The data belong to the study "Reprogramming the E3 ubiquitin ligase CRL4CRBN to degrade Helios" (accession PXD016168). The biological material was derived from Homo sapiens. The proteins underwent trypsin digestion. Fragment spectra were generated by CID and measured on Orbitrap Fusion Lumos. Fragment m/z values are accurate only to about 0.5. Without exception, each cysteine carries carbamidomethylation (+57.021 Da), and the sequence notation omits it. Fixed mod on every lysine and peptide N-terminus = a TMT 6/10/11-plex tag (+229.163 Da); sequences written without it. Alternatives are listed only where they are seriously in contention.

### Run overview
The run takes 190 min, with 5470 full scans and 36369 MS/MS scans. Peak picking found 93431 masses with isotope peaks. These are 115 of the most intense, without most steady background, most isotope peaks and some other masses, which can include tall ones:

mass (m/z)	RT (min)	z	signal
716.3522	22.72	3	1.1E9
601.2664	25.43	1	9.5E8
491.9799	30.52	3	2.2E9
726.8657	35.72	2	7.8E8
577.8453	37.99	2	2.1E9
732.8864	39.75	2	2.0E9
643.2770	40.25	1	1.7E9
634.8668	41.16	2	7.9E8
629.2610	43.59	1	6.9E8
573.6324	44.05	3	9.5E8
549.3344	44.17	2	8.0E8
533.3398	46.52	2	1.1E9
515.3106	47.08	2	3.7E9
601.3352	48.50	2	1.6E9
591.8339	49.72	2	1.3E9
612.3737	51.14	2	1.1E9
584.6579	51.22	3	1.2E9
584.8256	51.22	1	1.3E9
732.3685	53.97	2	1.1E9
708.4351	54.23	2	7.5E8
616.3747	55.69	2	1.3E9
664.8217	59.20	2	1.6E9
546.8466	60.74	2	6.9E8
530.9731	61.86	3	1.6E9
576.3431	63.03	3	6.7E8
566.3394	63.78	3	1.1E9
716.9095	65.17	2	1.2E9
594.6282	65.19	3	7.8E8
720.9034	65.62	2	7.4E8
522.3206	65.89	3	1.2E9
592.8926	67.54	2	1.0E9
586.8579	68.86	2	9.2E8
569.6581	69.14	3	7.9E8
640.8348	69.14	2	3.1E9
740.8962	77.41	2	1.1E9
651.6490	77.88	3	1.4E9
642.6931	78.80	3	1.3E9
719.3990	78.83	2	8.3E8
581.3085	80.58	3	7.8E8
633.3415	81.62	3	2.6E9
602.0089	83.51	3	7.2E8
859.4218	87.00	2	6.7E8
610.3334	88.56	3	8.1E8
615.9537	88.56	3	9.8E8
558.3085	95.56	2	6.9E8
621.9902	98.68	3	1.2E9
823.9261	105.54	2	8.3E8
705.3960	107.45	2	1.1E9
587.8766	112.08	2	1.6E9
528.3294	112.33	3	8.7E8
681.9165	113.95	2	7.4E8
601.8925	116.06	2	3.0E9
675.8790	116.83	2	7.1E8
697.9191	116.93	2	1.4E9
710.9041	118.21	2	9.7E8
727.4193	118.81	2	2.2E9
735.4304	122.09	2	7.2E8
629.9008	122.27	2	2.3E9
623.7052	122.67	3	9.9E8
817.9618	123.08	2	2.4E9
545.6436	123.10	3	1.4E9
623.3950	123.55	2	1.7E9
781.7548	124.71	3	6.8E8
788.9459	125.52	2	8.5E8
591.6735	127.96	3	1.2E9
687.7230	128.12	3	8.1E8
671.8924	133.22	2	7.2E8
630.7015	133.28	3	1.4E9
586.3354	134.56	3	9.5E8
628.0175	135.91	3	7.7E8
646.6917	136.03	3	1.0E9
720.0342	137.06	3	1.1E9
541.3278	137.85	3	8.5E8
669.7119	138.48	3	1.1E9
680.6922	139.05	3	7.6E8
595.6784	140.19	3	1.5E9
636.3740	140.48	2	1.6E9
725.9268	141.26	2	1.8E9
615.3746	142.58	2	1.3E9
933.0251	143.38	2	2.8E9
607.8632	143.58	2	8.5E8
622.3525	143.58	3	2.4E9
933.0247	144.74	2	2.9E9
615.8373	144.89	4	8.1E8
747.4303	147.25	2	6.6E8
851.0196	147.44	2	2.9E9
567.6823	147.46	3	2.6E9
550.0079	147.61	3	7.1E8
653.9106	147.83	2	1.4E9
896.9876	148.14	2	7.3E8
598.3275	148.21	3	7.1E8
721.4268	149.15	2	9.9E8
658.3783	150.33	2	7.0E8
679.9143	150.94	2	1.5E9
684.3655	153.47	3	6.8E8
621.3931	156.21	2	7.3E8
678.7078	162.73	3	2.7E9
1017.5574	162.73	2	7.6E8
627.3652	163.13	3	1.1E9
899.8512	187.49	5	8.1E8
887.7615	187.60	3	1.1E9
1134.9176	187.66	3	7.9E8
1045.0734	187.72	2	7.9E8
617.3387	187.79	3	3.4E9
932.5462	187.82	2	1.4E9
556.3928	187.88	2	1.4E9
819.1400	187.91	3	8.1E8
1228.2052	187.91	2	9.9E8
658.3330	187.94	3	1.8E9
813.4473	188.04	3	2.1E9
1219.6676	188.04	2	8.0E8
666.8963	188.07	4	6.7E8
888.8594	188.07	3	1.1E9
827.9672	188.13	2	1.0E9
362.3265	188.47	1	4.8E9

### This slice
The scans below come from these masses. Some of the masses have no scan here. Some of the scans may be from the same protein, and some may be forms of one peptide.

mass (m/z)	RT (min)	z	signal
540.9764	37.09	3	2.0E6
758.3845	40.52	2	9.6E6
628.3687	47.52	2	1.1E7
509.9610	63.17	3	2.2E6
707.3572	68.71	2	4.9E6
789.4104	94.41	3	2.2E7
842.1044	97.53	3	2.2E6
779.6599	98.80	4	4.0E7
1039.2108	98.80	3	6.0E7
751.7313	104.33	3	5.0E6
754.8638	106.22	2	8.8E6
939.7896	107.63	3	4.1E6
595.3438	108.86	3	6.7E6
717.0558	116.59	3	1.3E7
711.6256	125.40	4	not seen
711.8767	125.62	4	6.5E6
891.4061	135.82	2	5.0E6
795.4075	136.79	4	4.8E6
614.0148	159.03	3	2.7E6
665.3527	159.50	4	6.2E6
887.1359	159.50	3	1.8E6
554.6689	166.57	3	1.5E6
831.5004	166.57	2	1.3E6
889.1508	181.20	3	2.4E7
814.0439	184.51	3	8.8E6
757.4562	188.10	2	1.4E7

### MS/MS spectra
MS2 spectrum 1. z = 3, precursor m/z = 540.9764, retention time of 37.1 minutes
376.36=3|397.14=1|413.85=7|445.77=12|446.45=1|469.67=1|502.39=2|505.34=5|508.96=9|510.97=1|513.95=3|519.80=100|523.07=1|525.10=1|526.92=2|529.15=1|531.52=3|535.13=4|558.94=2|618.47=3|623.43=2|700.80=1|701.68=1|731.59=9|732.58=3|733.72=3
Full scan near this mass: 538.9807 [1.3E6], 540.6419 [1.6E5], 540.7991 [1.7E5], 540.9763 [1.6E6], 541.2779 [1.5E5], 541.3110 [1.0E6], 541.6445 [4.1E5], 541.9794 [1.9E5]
Proposed peptides:
  RQNM[Oxidation]DLLEK 0.99
Peak identities: {"376.36": "y1", "505.34": "y2", "731.59": "y4", "445.77": "b5^2+", "502.39": "b6^2+", "535.13": "precursor-H2O^3+", "732.58": "y4 isotope"}

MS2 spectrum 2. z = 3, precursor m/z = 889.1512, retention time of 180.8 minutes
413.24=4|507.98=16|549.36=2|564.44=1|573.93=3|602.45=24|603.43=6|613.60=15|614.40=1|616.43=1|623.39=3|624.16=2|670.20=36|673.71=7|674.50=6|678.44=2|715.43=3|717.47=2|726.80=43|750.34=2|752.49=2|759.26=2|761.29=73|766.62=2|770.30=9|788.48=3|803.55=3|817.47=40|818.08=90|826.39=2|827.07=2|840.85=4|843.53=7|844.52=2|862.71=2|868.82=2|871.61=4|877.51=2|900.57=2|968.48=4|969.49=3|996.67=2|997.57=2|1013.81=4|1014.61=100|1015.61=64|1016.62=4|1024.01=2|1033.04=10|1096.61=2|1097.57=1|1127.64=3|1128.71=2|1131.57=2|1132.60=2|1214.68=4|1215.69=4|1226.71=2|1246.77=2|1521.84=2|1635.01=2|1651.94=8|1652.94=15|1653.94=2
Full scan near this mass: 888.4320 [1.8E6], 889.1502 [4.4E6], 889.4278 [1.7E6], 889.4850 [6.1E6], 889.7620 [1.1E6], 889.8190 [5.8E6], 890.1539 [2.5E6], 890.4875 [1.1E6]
Proposed peptides:
  EEQVQGPVELLSIPEDAPEK 0.99
Peak identities: {"602.45": "y3", "788.48": "y5", "1014.61": "y7", "507.98": "y7^2+", "1127.64": "y8", "1214.68": "y9", "715.43": "b4", "843.53": "b5", "1096.61": "b8", "613.60": "b9^2+", "670.20": "b10^2+", "726.80": "b11^2+", "770.30": "b12^2+", "1651.94": "b13", "1033.04": "b17^2+", "761.29": "b12-H2O^2+", "817.47": "b13-H2O^2+", "603.43": "y3 isotope", "844.52": "b5 isotope", "1015.61": "y7 isotope", "1097.57": "b8 isotope", "1128.71": "y8 isotope"}

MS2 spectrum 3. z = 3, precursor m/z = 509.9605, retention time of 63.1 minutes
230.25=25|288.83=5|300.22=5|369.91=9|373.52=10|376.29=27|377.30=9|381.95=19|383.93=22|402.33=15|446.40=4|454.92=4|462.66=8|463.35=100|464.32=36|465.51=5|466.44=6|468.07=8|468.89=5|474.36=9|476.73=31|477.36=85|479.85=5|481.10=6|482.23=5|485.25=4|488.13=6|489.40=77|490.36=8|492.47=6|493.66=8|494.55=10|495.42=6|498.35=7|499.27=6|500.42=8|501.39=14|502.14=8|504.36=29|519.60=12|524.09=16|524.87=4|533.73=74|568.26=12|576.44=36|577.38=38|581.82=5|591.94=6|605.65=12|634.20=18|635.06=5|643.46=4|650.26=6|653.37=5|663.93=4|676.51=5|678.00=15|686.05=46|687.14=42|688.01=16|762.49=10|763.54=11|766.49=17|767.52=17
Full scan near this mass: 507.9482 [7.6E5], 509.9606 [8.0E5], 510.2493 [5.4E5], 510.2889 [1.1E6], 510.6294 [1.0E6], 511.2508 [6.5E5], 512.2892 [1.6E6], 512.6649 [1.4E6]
Proposed peptides: not identified

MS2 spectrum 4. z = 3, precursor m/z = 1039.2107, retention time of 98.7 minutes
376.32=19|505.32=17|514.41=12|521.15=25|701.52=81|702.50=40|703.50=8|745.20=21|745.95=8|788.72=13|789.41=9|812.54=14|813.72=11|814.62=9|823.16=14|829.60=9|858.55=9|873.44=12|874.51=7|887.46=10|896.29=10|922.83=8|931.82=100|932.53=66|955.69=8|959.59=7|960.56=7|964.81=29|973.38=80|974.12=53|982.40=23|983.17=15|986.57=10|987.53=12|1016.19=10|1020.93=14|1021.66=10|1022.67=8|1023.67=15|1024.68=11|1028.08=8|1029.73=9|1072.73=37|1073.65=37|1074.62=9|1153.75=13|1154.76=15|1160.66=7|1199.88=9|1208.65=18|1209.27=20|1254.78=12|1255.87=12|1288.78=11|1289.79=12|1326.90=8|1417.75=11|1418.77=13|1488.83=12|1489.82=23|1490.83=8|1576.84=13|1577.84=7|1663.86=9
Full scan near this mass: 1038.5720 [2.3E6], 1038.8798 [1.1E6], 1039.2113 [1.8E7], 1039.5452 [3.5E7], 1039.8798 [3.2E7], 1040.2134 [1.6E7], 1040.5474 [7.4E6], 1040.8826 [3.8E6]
Proposed peptides:
  GQVSQETLSEEASSQATLPNQPVEK 0.99
Peak identities: {"376.32": "y1", "505.32": "y2", "701.52": "y4", "829.60": "y5", "521.15": "y7^2+", "1153.75": "y8", "1254.78": "y9", "514.41": "b3", "858.55": "b6", "959.59": "b7", "1072.73": "b8", "1288.78": "b10", "1417.75": "b11", "1488.83": "b12", "745.20": "b12^2+", "788.72": "b13^2+", "896.29": "b15^2+", "931.82": "b16^2+", "982.40": "b17^2+", "812.54": "y5-NH3", "1023.67": "y7-NH3", "823.16": "b14-H2O^2+", "973.38": "b17-H2O^2+", "1029.73": "b18-H2O^2+", "702.50": "y4 isotope", "1024.68": "y7-NH3 isotope"}

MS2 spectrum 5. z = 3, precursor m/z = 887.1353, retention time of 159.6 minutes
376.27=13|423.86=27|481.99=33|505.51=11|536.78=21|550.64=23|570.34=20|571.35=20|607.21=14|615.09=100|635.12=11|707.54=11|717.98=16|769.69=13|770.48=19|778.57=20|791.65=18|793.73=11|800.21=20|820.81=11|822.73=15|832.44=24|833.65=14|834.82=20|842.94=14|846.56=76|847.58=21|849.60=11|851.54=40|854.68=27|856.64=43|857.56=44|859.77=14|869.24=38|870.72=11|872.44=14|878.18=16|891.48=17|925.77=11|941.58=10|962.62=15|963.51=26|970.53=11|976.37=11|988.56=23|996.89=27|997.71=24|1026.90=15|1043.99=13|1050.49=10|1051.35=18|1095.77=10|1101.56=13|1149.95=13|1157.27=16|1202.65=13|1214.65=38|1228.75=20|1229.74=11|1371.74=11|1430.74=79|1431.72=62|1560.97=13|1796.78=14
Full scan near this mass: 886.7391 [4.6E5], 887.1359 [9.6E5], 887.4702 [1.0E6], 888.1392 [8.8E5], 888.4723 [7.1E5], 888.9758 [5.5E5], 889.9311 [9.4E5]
Proposed peptides:
  VLQHALAHEPVN[Deamidated]ELSALMEDGR 0.85
Peak identities: {"607.21": "y5", "791.65": "y7", "849.60": "y15^2+", "941.58": "y17^2+", "570.34": "b3", "707.54": "b4", "778.57": "b5", "962.62": "b7", "481.99": "b7^2+", "550.64": "b8^2+", "1228.75": "b9", "615.09": "b9^2+", "770.48": "b12^2+", "834.82": "b13^2+", "970.53": "b16^2+", "1214.65": "b20^2+", "891.48": "b6 or b14^2+", "1157.27": "b19^2+ or y21-H2O^2+", "1229.74": "b9 isotope"}

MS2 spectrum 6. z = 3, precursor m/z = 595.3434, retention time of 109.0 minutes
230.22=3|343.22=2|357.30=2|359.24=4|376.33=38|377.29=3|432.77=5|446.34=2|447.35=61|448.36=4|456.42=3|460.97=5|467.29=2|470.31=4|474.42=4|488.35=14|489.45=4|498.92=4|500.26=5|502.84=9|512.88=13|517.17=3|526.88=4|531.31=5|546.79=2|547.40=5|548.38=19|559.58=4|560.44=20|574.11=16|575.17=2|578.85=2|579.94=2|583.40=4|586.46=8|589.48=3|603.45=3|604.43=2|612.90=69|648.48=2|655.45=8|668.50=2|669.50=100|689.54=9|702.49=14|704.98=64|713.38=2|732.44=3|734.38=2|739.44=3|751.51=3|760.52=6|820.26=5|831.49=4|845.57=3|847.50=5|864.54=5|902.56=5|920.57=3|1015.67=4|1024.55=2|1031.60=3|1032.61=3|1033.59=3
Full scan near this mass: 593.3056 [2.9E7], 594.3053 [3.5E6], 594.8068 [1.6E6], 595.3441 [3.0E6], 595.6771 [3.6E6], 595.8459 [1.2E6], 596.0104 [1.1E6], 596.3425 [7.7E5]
Proposed peptides:
  HLAAEICAEIAK 0.99
Peak identities: {"376.33": "y1", "447.35": "y2", "560.44": "y3", "689.54": "y4", "760.52": "y5", "920.57": "y6", "460.97": "y6^2+", "751.51": "b5", "864.54": "b6", "432.77": "b6^2+", "1024.55": "b7", "512.88": "b7^2+", "548.38": "b8^2+", "612.90": "b9^2+", "669.50": "b10^2+", "704.98": "b11^2+", "359.24": "y1-NH3", "902.56": "y6-H2O", "377.29": "y1 isotope", "448.36": "y2 isotope"}

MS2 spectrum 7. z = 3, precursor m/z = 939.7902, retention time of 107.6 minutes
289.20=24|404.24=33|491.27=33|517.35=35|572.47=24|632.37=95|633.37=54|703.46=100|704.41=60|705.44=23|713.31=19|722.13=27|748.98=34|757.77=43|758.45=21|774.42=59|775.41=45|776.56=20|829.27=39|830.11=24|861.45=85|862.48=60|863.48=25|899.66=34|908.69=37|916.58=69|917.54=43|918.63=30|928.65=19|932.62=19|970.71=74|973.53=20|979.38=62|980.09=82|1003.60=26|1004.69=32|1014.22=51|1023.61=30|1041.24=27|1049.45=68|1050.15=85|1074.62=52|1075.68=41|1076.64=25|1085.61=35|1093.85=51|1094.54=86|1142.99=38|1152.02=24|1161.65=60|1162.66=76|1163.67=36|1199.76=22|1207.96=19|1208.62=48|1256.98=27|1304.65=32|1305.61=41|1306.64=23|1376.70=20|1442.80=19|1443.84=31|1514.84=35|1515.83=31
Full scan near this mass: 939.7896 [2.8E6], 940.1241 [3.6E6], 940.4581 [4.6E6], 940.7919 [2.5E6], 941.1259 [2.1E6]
Proposed peptides:
  CTPGTGLGTSPALAGDEAASAADLDNR 0.99
Peak identities: {"289.20": "y2", "404.24": "y3", "517.35": "y4", "632.37": "y5", "703.46": "y6", "774.42": "y7", "861.45": "y8", "932.62": "y9", "1003.60": "y10", "1304.65": "y13", "829.27": "y17^2+", "491.27": "b2", "916.58": "b7", "973.53": "b8", "1074.62": "b9", "1161.65": "b10", "1442.80": "b13", "722.13": "b13^2+", "757.77": "b14^2+", "979.38": "b19^2+", "1093.85": "b22^2+", "1207.96": "b24^2+", "704.41": "y6 isotope", "862.48": "y8 isotope", "917.54": "b7 isotope", "1075.68": "b9 isotope"}

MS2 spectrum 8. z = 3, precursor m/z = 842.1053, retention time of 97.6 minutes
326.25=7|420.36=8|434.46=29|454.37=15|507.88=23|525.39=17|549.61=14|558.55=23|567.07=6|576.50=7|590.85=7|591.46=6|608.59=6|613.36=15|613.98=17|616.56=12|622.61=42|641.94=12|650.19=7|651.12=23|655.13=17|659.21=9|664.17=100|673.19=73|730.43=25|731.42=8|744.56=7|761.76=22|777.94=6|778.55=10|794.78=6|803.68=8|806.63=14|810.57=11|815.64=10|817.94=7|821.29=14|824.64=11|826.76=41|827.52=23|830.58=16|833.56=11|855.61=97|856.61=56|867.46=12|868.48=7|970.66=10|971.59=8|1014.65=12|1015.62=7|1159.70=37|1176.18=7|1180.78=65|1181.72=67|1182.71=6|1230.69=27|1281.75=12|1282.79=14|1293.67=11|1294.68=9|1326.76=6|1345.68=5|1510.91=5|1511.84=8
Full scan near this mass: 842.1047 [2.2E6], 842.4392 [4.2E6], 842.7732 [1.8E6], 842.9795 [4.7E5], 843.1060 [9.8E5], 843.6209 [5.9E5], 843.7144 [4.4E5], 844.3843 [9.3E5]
Proposed peptides:
  GEQADHFTQTPLDPGSQVLVR 0.90
Peak identities: {"855.61": "y8", "970.66": "y9", "1180.78": "y11", "590.85": "y11^2+", "1281.75": "y12", "1510.91": "y14", "730.43": "b5", "867.46": "b6", "434.46": "b6^2+", "1014.65": "b7", "507.88": "b7^2+", "558.55": "b8^2+", "622.61": "b9^2+", "673.19": "b10^2+", "777.94": "b12^2+", "1326.76": "b10-H2O", "664.17": "b10-H2O^2+", "826.76": "b13-H2O^2+", "731.42": "b5 isotope", "856.61": "y8 isotope", "868.48": "b6 isotope", "971.59": "y9 isotope", "1015.62": "b7 isotope"}

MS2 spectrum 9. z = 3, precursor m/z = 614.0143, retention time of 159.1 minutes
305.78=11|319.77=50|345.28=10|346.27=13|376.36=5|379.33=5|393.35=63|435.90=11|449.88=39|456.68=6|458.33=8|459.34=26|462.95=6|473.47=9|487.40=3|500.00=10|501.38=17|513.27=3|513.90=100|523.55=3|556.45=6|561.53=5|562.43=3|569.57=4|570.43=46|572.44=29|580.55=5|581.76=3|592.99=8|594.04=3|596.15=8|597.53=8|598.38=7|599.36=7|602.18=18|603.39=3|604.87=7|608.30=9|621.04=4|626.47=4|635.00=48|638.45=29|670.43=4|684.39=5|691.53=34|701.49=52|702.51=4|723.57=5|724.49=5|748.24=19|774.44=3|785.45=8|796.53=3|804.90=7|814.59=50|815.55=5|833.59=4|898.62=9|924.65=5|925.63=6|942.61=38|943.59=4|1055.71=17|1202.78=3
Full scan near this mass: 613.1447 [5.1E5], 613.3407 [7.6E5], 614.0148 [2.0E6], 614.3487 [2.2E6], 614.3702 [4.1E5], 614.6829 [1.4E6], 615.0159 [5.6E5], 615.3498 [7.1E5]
Proposed peptides:
  N[Deamidated]GVHFLQLELINGR 0.98
Peak identities: {"346.27": "y3", "459.34": "y4", "572.44": "y5", "701.49": "y6", "814.59": "y7", "942.61": "y8", "1055.71": "y9", "1202.78": "y10", "602.18": "y10^2+", "670.43": "y11^2+", "345.28": "b1", "501.38": "b3", "638.45": "b4", "319.77": "b4^2+", "785.45": "b5", "393.35": "b5^2+", "898.62": "b6", "449.88": "b6^2+", "513.90": "b7^2+", "570.43": "b8^2+", "635.00": "b9^2+", "691.53": "b10^2+", "748.24": "b11^2+", "833.59": "b13^2+", "924.65": "y8-H2O", "925.63": "y8-NH3", "473.47": "a3", "608.30": "precursor-H2O^3+", "702.51": "y6 isotope", "815.55": "y7 isotope", "943.59": "y8 isotope"}

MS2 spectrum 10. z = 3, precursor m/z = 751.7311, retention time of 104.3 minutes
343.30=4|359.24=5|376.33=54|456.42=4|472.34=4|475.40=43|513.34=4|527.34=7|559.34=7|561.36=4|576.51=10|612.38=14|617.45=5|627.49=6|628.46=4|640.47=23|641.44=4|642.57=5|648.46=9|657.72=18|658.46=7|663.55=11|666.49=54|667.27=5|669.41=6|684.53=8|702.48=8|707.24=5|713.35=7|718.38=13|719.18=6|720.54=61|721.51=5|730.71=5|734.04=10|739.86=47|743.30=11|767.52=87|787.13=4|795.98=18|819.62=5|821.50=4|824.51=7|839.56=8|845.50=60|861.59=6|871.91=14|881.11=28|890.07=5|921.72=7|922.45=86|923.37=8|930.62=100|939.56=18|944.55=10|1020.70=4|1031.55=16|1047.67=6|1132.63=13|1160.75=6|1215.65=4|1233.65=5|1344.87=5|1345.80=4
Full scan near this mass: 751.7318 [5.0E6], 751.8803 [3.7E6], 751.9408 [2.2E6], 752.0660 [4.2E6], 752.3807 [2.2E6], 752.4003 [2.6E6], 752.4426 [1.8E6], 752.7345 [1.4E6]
Proposed peptides:
  EEAS[Phospho]PVPLTSNVGSTVK 0.95
Peak identities: {"376.33": "y1", "475.40": "y2", "576.51": "y3", "663.55": "y4", "720.54": "y5", "819.62": "y6", "1020.70": "y8", "561.36": "y9^2+", "666.49": "y11^2+", "359.24": "b1", "559.34": "b3", "922.45": "b6", "1132.63": "b8", "1233.65": "b9", "617.45": "b9^2+", "767.52": "b12^2+", "795.98": "b13^2+", "890.07": "b15^2+", "702.48": "y5-H2O", "824.51": "b6-H3PO4", "1215.65": "b9-H2O", "881.11": "b15-H2O^2+", "930.62": "b16-H2O^2+", "721.51": "y5 isotope", "923.37": "b6 isotope"}

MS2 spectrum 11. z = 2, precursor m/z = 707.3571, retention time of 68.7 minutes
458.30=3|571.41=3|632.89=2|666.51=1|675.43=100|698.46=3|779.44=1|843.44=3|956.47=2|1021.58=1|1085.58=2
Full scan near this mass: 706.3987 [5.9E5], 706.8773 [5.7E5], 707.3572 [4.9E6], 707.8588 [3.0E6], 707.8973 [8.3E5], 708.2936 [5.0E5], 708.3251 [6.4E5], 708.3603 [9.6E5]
Proposed peptides:
  VELPTCM[Oxidation]YR 0.90
Peak identities: {"843.44": "y6", "956.47": "y7", "458.30": "b2", "571.41": "b3", "698.46": "precursor-H2O^2+"}

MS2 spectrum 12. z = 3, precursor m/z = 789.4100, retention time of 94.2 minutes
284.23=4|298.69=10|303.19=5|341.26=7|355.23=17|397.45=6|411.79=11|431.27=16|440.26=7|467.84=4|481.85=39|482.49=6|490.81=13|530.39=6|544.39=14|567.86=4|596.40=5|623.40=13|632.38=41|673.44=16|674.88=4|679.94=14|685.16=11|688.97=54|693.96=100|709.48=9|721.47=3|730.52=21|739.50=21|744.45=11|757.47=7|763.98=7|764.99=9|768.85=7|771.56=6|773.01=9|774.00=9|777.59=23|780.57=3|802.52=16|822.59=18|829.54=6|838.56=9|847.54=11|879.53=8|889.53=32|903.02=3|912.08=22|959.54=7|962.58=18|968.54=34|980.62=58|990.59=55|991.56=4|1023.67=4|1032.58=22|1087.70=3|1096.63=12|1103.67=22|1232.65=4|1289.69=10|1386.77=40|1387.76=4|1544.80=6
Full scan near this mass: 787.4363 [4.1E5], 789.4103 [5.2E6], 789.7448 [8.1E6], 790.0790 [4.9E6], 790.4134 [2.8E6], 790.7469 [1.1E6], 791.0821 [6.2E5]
Proposed peptides:
  DHNLLGTPGEITSEELQQR 0.99
Peak identities: {"303.19": "y2", "431.27": "y3", "544.39": "y4", "673.44": "y5", "802.52": "y6", "889.53": "y7", "990.59": "y8", "1103.67": "y9", "1232.65": "y10", "1289.69": "y11", "1386.77": "y12", "693.96": "y12^2+", "744.45": "y13^2+", "1544.80": "y14", "773.01": "y14^2+", "829.54": "y15^2+", "674.88": "y18^3+", "596.40": "b3", "298.69": "b3^2+", "709.48": "b4", "355.23": "b4^2+", "822.59": "b5", "411.79": "b5^2+", "879.53": "b6", "440.26": "b6^2+", "980.62": "b7", "490.81": "b7^2+", "567.86": "b9^2+", "632.38": "b10^2+", "688.97": "b11^2+", "739.50": "b12^2+", "847.54": "b14^2+", "912.08": "b15^2+", "968.54": "b16^2+", "1032.58": "b17^2+", "1096.63": "b18^2+", "685.16": "y12-H2O^2+", "763.98": "y14-H2O^2+", "962.58": "b7-H2O", "623.40": "b10-H2O^2+", "679.94": "b11-H2O^2+", "730.52": "b12-H2O^2+", "774.00": "b13-H2O^2+", "838.56": "b14-H2O^2+", "903.02": "b15-H2O^2+", "959.54": "b16-H2O^2+", "1023.67": "b17-H2O^2+", "1087.70": "b18-H2O^2+", "991.56": "y8 isotope", "1387.76": "y12 isotope"}

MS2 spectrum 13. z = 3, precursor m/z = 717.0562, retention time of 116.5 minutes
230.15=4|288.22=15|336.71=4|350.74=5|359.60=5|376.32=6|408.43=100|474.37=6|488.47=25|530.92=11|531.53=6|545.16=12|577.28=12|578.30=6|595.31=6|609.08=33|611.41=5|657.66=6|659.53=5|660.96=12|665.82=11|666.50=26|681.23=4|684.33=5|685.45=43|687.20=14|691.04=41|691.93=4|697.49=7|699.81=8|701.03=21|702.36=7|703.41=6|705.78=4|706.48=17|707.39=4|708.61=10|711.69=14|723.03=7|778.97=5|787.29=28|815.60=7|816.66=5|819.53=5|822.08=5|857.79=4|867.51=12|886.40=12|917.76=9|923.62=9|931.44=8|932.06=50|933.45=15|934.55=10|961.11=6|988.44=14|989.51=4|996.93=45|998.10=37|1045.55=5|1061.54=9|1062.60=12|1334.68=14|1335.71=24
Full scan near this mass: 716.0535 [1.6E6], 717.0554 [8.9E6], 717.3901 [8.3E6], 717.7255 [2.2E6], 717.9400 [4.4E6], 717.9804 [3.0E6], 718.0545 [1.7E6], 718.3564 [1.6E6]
Proposed peptides:
  KLDCIQNLECEIR 0.99
Peak identities: {"288.22": "y2", "577.28": "y4", "706.48": "y5", "819.53": "y6", "933.45": "y7", "1061.54": "y8", "531.53": "y8^2+", "1334.68": "y10", "350.74": "b2^2+", "815.60": "b3", "408.43": "b3^2+", "488.47": "b4^2+", "545.16": "b5^2+", "609.08": "b6^2+", "665.82": "b7^2+", "787.29": "b9^2+", "931.44": "b11^2+", "988.44": "b12^2+", "578.30": "y4 isotope", "707.39": "y5 isotope", "934.55": "y7 isotope"}

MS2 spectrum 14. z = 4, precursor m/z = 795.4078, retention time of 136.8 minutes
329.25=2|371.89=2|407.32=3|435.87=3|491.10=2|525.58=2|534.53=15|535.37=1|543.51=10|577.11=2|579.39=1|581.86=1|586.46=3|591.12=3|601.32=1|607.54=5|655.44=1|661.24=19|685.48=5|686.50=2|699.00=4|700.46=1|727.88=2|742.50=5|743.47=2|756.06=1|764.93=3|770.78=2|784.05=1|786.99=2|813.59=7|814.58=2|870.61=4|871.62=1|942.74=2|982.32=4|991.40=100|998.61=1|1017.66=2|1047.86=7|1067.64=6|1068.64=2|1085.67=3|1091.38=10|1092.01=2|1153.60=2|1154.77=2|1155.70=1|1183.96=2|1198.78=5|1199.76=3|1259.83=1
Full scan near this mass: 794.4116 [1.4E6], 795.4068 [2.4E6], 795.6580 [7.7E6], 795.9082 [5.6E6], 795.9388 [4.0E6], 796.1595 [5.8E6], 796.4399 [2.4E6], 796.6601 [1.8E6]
Proposed peptides:
  GLWVGAGQSLPSSQAYSHGGLMADHLPGR 0.90
Peak identities: {"942.74": "y18^2+", "991.40": "y19^2+", "661.24": "y19^3+", "1047.86": "y20^2+", "1091.38": "y21^2+", "586.46": "b3", "685.48": "b4", "742.50": "b5", "813.59": "b6", "870.61": "b7", "543.51": "b9^2+", "1198.78": "b10", "1067.64": "b9-H2O", "686.50": "b4 isotope", "743.47": "b5 isotope", "814.58": "b6 isotope", "871.62": "b7 isotope", "1199.76": "b10 isotope"}

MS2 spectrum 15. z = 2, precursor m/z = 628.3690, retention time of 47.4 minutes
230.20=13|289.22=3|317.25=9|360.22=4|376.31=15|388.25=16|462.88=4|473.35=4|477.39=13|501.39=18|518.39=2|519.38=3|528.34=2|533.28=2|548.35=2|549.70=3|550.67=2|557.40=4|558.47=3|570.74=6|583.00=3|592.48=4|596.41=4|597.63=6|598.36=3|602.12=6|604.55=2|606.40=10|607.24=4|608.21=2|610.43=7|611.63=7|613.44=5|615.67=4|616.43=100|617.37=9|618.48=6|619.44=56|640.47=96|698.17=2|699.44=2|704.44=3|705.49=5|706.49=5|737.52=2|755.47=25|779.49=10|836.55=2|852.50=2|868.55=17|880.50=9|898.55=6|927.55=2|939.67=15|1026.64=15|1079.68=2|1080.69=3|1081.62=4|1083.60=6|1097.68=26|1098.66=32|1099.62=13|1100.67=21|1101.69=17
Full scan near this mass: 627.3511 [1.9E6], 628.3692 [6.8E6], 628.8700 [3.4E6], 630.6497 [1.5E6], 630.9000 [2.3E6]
Proposed peptides:
  SALDYTK 0.99
Peak identities: {"376.31": "y1", "477.39": "y2", "640.47": "y3", "755.47": "y4", "868.55": "y5", "939.67": "y6", "317.25": "b1", "388.25": "b2", "501.39": "b3", "616.43": "b4", "779.49": "b5", "880.50": "b6", "737.52": "y4-H2O", "598.36": "b4-H2O", "289.22": "a1", "360.22": "a2", "473.35": "a3", "852.50": "a6", "619.44": "precursor-H2O^2+", "617.37": "b4 isotope"}

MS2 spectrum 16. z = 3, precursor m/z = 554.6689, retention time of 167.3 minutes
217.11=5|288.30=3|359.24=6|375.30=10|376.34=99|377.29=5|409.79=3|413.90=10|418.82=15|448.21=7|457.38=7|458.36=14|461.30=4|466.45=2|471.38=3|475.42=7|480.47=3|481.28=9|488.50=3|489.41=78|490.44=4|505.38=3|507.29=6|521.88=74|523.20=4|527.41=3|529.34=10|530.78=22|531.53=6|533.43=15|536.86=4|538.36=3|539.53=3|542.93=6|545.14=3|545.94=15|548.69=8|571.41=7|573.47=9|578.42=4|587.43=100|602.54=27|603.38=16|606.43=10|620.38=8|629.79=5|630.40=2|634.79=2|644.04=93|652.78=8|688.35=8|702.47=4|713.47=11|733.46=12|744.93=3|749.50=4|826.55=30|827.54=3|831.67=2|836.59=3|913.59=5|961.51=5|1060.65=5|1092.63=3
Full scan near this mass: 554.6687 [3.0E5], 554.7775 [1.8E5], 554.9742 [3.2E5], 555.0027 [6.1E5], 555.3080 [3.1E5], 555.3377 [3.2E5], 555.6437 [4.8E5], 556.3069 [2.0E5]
Proposed peptides:
  SIDPALSM[Oxidation]LIK 0.99
Peak identities: {"376.34": "y1", "489.41": "y2", "602.54": "y3", "749.50": "y4", "375.30": "y4^2+", "836.59": "y5", "418.82": "y5^2+", "475.42": "y6^2+", "713.47": "b5", "826.55": "b6", "413.90": "b6^2+", "913.59": "b7", "457.38": "b7^2+", "1060.65": "b8", "530.78": "b8^2+", "587.43": "b9^2+", "644.04": "b10^2+", "471.38": "y2-H2O", "527.41": "b3-H2O", "521.88": "b8-H2O^2+", "578.42": "b9-H2O^2+", "548.69": "precursor-H2O^3+", "377.29": "y1 isotope", "490.44": "y2 isotope", "827.54": "b6 isotope"}

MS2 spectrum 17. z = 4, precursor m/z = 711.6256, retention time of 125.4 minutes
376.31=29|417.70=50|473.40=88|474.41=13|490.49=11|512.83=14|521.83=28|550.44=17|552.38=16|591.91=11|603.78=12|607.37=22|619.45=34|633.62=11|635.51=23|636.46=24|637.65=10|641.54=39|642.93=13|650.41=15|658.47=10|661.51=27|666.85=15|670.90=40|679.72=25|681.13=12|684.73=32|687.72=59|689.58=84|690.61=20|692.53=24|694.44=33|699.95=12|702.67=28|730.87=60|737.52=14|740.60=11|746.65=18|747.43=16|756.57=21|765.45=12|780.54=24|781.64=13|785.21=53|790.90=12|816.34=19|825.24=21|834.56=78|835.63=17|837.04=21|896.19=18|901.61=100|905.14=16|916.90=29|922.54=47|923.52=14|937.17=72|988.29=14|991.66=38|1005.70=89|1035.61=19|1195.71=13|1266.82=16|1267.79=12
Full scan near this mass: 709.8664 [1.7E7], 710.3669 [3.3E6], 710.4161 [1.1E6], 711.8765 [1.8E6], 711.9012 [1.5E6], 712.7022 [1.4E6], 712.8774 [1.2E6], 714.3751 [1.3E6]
Proposed peptides:
  YVDSIDICHQVLEAHPTYPK 0.99
Peak identities: {"376.31": "y1", "473.40": "y2", "636.46": "y3", "737.52": "y4", "834.56": "y5", "521.83": "y7^2+", "642.93": "y9^2+", "692.53": "y10^2+", "756.57": "y11^2+", "825.24": "y12^2+", "905.14": "y13^2+", "641.54": "y14^3+", "607.37": "b3", "694.44": "b4", "922.54": "b6", "1035.61": "b7", "1195.71": "b8", "666.85": "b9^2+", "730.87": "b10^2+", "780.54": "b11^2+", "837.04": "b12^2+", "901.61": "b13^2+", "937.17": "b14^2+", "1005.70": "b15^2+", "670.90": "b15^3+", "619.45": "y3-NH3", "896.19": "y13-H2O^2+", "474.41": "y2 isotope", "637.65": "y3 isotope", "835.63": "y5 isotope", "923.52": "b6 isotope"}

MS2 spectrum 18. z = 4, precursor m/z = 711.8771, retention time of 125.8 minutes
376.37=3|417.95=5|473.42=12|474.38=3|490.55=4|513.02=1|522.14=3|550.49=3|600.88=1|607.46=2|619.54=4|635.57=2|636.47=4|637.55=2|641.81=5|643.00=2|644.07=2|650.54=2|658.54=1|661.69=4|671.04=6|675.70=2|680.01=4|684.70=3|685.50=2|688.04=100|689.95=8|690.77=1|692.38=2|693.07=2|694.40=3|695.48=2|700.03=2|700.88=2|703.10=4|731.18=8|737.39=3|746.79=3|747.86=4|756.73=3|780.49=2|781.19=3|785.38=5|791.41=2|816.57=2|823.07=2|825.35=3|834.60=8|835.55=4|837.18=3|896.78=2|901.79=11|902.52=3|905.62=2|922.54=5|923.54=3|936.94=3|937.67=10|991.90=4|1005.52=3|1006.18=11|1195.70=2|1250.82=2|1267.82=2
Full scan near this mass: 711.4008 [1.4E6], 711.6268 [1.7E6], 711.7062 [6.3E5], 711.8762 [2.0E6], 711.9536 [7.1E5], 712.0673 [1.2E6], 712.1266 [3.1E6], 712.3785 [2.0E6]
Proposed peptides:
  YVDSIDICHQVLEAHPTYPK with an M+1 precursor 0.99
Peak identities: {"376.37": "y1", "473.42": "y2", "636.47": "y3", "834.60": "y5", "417.95": "y5^2+", "756.73": "y11^2+", "607.46": "b3", "694.40": "b4", "922.54": "b6", "1195.70": "b8", "731.18": "b10^2+", "780.49": "b11^2+", "837.18": "b12^2+", "901.79": "b13^2+", "1005.52": "b15^2+", "1267.82": "y9-NH3", "637.55": "y3 isotope", "835.55": "y5 isotope", "923.54": "b6 isotope"}

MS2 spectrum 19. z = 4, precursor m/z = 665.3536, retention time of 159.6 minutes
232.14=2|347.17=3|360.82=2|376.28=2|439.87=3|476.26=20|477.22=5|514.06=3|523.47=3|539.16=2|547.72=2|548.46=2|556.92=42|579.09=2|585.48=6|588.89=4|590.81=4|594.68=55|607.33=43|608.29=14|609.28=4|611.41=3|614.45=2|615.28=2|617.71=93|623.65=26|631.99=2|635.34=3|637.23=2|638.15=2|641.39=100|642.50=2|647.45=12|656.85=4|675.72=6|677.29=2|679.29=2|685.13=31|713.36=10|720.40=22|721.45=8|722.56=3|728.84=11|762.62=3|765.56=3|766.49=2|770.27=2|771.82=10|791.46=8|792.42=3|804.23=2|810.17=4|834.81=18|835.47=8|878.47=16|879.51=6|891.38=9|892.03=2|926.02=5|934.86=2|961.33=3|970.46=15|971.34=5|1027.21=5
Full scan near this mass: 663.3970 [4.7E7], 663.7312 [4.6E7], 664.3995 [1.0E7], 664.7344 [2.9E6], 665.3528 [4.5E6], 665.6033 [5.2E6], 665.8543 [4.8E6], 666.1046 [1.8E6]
Against scan 5, the neutral mass is about 1.00 Da lighter. Recurring here: that scan's b13^2+, b16^2+, y5 and y7.
Proposed peptides:
  VLQHALAHEPVNELSALMEDGR 0.98
Peak identities: {"232.14": "y2", "347.17": "y3", "476.26": "y4", "607.33": "y5", "720.40": "y6", "791.46": "y7", "878.47": "y8", "439.87": "y8^2+", "617.71": "y11^2+", "713.36": "b11^2+", "834.81": "b13^2+", "556.92": "b13^3+", "891.38": "b14^2+", "594.68": "b14^3+", "623.65": "b15^3+", "970.46": "b16^2+", "647.45": "b16^3+", "685.13": "b17^3+", "728.84": "b18^3+", "477.22": "y4 isotope", "608.29": "y5 isotope", "721.45": "y6 isotope", "792.42": "y7 isotope", "879.51": "y8 isotope"}

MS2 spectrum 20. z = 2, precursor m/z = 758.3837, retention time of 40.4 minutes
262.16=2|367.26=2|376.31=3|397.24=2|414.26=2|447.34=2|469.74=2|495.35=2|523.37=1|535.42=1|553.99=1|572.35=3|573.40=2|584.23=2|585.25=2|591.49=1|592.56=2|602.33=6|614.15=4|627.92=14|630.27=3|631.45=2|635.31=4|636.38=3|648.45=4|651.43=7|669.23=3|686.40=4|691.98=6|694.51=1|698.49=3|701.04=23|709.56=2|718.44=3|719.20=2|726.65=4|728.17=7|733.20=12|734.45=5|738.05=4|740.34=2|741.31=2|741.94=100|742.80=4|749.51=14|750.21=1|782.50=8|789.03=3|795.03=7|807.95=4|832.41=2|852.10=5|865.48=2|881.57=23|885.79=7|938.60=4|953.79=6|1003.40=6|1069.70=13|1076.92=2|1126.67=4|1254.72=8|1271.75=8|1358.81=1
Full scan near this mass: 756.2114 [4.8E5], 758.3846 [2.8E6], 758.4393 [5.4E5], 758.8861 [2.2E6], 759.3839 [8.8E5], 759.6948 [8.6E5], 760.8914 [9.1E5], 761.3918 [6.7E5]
Proposed peptides: no reliable match

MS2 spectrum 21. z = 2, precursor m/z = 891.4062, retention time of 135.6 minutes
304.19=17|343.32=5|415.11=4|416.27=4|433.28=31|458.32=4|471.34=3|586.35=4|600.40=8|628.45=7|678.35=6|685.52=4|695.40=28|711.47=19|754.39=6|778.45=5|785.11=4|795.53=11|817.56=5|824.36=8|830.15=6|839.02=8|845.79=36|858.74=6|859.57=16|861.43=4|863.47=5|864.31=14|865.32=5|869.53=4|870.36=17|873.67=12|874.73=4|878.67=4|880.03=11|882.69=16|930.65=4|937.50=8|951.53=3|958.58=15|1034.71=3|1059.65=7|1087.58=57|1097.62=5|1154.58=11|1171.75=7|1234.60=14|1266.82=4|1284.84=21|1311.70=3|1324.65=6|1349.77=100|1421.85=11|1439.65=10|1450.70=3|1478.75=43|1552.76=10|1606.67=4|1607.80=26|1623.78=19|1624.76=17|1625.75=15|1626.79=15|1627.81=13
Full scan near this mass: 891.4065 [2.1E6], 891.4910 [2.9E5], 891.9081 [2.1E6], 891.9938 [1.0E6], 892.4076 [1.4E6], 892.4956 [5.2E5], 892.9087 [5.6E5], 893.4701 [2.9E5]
Proposed peptides:
  LD[Dehydrated]GMGCLEFDEER 0.25
Peak identities: {"304.19": "y2", "433.28": "y3", "695.40": "y5", "824.36": "y6", "937.50": "y7", "1097.62": "y8", "1154.58": "y9", "1439.65": "y12", "343.32": "b1", "628.45": "b4", "685.52": "b5", "958.58": "b7", "1087.58": "b8", "1234.60": "b9", "1349.77": "b10", "1478.75": "b11", "1607.80": "b12", "678.35": "y5-NH3", "1324.65": "y11-H2O", "711.47": "y12-H2O^2+", "600.40": "a4", "817.56": "a6", "930.65": "a7", "1059.65": "a8", "1450.70": "a11", "882.69": "precursor-H2O^2+"}

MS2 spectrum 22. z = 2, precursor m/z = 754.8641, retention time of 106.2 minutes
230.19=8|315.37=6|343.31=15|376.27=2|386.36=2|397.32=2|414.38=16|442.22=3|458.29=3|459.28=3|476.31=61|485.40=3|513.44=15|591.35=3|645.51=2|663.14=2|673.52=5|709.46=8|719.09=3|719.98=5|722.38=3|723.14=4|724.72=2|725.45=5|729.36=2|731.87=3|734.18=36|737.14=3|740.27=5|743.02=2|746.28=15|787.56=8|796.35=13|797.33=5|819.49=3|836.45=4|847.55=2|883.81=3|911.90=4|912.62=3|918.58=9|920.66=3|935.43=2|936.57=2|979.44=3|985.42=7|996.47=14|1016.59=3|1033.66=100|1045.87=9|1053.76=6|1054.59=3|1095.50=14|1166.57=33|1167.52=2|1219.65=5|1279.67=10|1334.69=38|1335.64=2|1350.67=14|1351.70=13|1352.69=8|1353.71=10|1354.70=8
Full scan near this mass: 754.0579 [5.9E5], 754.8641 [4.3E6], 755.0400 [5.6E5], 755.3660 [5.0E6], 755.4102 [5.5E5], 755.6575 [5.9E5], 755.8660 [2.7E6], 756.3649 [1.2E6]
Proposed peptides:
  LAVCNMDWDR 0.99
Peak identities: {"476.31": "y3", "591.35": "y4", "722.38": "y5", "836.45": "y6", "996.47": "y7", "1095.50": "y8", "1166.57": "y9", "343.31": "b1", "414.38": "b2", "513.44": "b3", "673.52": "b4", "787.56": "b5", "918.58": "b6", "1033.66": "b7", "1219.65": "b8", "1334.69": "b9", "458.29": "y3-H2O", "459.28": "y3-NH3", "819.49": "y6-NH3", "979.44": "y7-NH3", "397.32": "b2-NH3", "1016.59": "b7-NH3", "315.37": "a1", "386.36": "a2", "485.40": "a3", "645.51": "a4", "1167.52": "y9 isotope", "1335.64": "b9 isotope"}

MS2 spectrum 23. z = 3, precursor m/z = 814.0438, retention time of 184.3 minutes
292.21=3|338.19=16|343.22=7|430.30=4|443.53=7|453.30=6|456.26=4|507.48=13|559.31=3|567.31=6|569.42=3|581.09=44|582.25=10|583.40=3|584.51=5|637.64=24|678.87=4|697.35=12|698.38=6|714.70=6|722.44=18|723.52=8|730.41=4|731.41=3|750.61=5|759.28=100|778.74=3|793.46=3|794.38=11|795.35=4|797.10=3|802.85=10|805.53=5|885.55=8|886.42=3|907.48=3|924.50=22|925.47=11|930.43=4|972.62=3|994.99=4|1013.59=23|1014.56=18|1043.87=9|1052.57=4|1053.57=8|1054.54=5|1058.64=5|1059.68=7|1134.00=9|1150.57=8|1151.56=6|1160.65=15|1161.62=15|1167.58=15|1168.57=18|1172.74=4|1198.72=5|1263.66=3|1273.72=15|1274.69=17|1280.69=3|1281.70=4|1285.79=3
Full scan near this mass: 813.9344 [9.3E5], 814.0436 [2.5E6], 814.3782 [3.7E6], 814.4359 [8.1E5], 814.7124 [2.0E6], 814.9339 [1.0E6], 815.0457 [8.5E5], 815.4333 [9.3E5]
Proposed peptides:
  EEAYYQFINELNDEDYR 0.99
Peak identities: {"338.19": "y2", "453.30": "y3", "697.35": "y5", "924.50": "y7", "1053.57": "y8", "1167.58": "y9", "584.51": "y9^2+", "1280.69": "y10", "559.31": "b3", "722.44": "b4", "885.55": "b5", "1013.59": "b6", "507.48": "b6^2+", "1160.65": "b7", "581.09": "b7^2+", "1273.72": "b8", "637.64": "b8^2+", "759.28": "b10^2+", "1134.00": "b16^2+", "793.46": "y6-H2O", "794.38": "y6-NH3", "907.48": "y7-NH3", "1150.57": "y9-NH3", "1263.66": "y10-NH3", "698.38": "y5 isotope", "723.52": "b4 isotope", "795.35": "y6-NH3 isotope", "886.42": "b5 isotope", "925.47": "y7 isotope", "1014.56": "b6 isotope", "1054.54": "y8 isotope", "1151.56": "y9-NH3 isotope"}

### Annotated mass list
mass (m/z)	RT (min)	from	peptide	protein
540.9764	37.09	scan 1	RQNM[Oxidation]DLLEK	TBC1D4
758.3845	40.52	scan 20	not assigned	-
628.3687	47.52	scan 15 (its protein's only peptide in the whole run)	SALDYTK	SH3TC1 (rests on one peptide)
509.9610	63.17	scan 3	not assigned	-
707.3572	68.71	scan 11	VELPTCM[Oxidation]YR	AIMP2
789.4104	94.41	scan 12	DHNLLGTPGEITSEELQQR	RNF6
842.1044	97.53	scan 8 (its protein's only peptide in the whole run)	GEQADHFTQTPLDPGSQVLVR	AARSD1 (rests on one peptide)
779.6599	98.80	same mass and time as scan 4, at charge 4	GQVSQETLSEEASSQATLPNQPVEK	FANCI
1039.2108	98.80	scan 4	GQVSQETLSEEASSQATLPNQPVEK	FANCI
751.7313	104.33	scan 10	EEAS[Phospho]PVPLTSNVGSTVK	SYNRG
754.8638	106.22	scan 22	LAVCNMDWDR	ESF1
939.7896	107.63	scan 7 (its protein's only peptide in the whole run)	CTPGTGLGTSPALAGDEAASAADLDNR	IRS1 (rests on one peptide)
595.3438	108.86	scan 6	HLAAEICAEIAK	TTC21B
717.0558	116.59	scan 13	KLDCIQNLECEIR	BACH2
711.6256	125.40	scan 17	YVDSIDICHQVLEAHPTYPK	TTC21B
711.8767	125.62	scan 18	YVDSIDICHQVLEAHPTYPK with an M+1 precursor	TTC21B
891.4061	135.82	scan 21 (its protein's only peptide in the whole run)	LD[Dehydrated]GMGCLEFDEER (only a guess)	CBFB, if the peptide is right (rests on one peptide)
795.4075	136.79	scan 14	GLWVGAGQSLPSSQAYSHGGLMADHLPGR	BACH2
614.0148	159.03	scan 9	N[Deamidated]GVHFLQLELINGR	PREB
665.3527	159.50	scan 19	VLQHALAHEPVNELSALMEDGR	TTC21B
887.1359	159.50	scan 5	VLQHALAHEPVN[Deamidated]ELSALMEDGR	TTC21B
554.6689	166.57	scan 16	SIDPALSM[Oxidation]LIK	ESF1
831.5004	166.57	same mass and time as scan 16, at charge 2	SIDPALSM[Oxidation]LIK	ESF1
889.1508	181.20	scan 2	EEQVQGPVELLSIPEDAPEK	ESF1
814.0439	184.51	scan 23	EEAYYQFINELNDEDYR	RNF6
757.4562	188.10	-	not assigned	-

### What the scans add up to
- Scans 2, 16 and 22: 3 peptides of ESF1 homolog (ESF1, Q9H501). These scans cover residues 350-359, 396-415 and 823-833 of its 851 residues.
- Scans 5, 6, 17, 18 and 19: 3 peptides of Tetratricopeptide repeat protein 21B (TTC21B, Q7Z4L5). These scans cover residues 811-832, 881-892 and 1282-1301 of its 1316 residues.
- Scans 12 and 23: 2 peptides of E3 ubiquitin-protein ligase RNF6 (RNF6, Q9Y252). These scans cover residues 37-53 and 57-75 of its 685 residues.
- Scans 13 and 14: 2 peptides of Transcription regulator protein BACH2 (BACH2, Q9BYV9). These scans cover residues 465-493 and 667-679 of its 841 residues.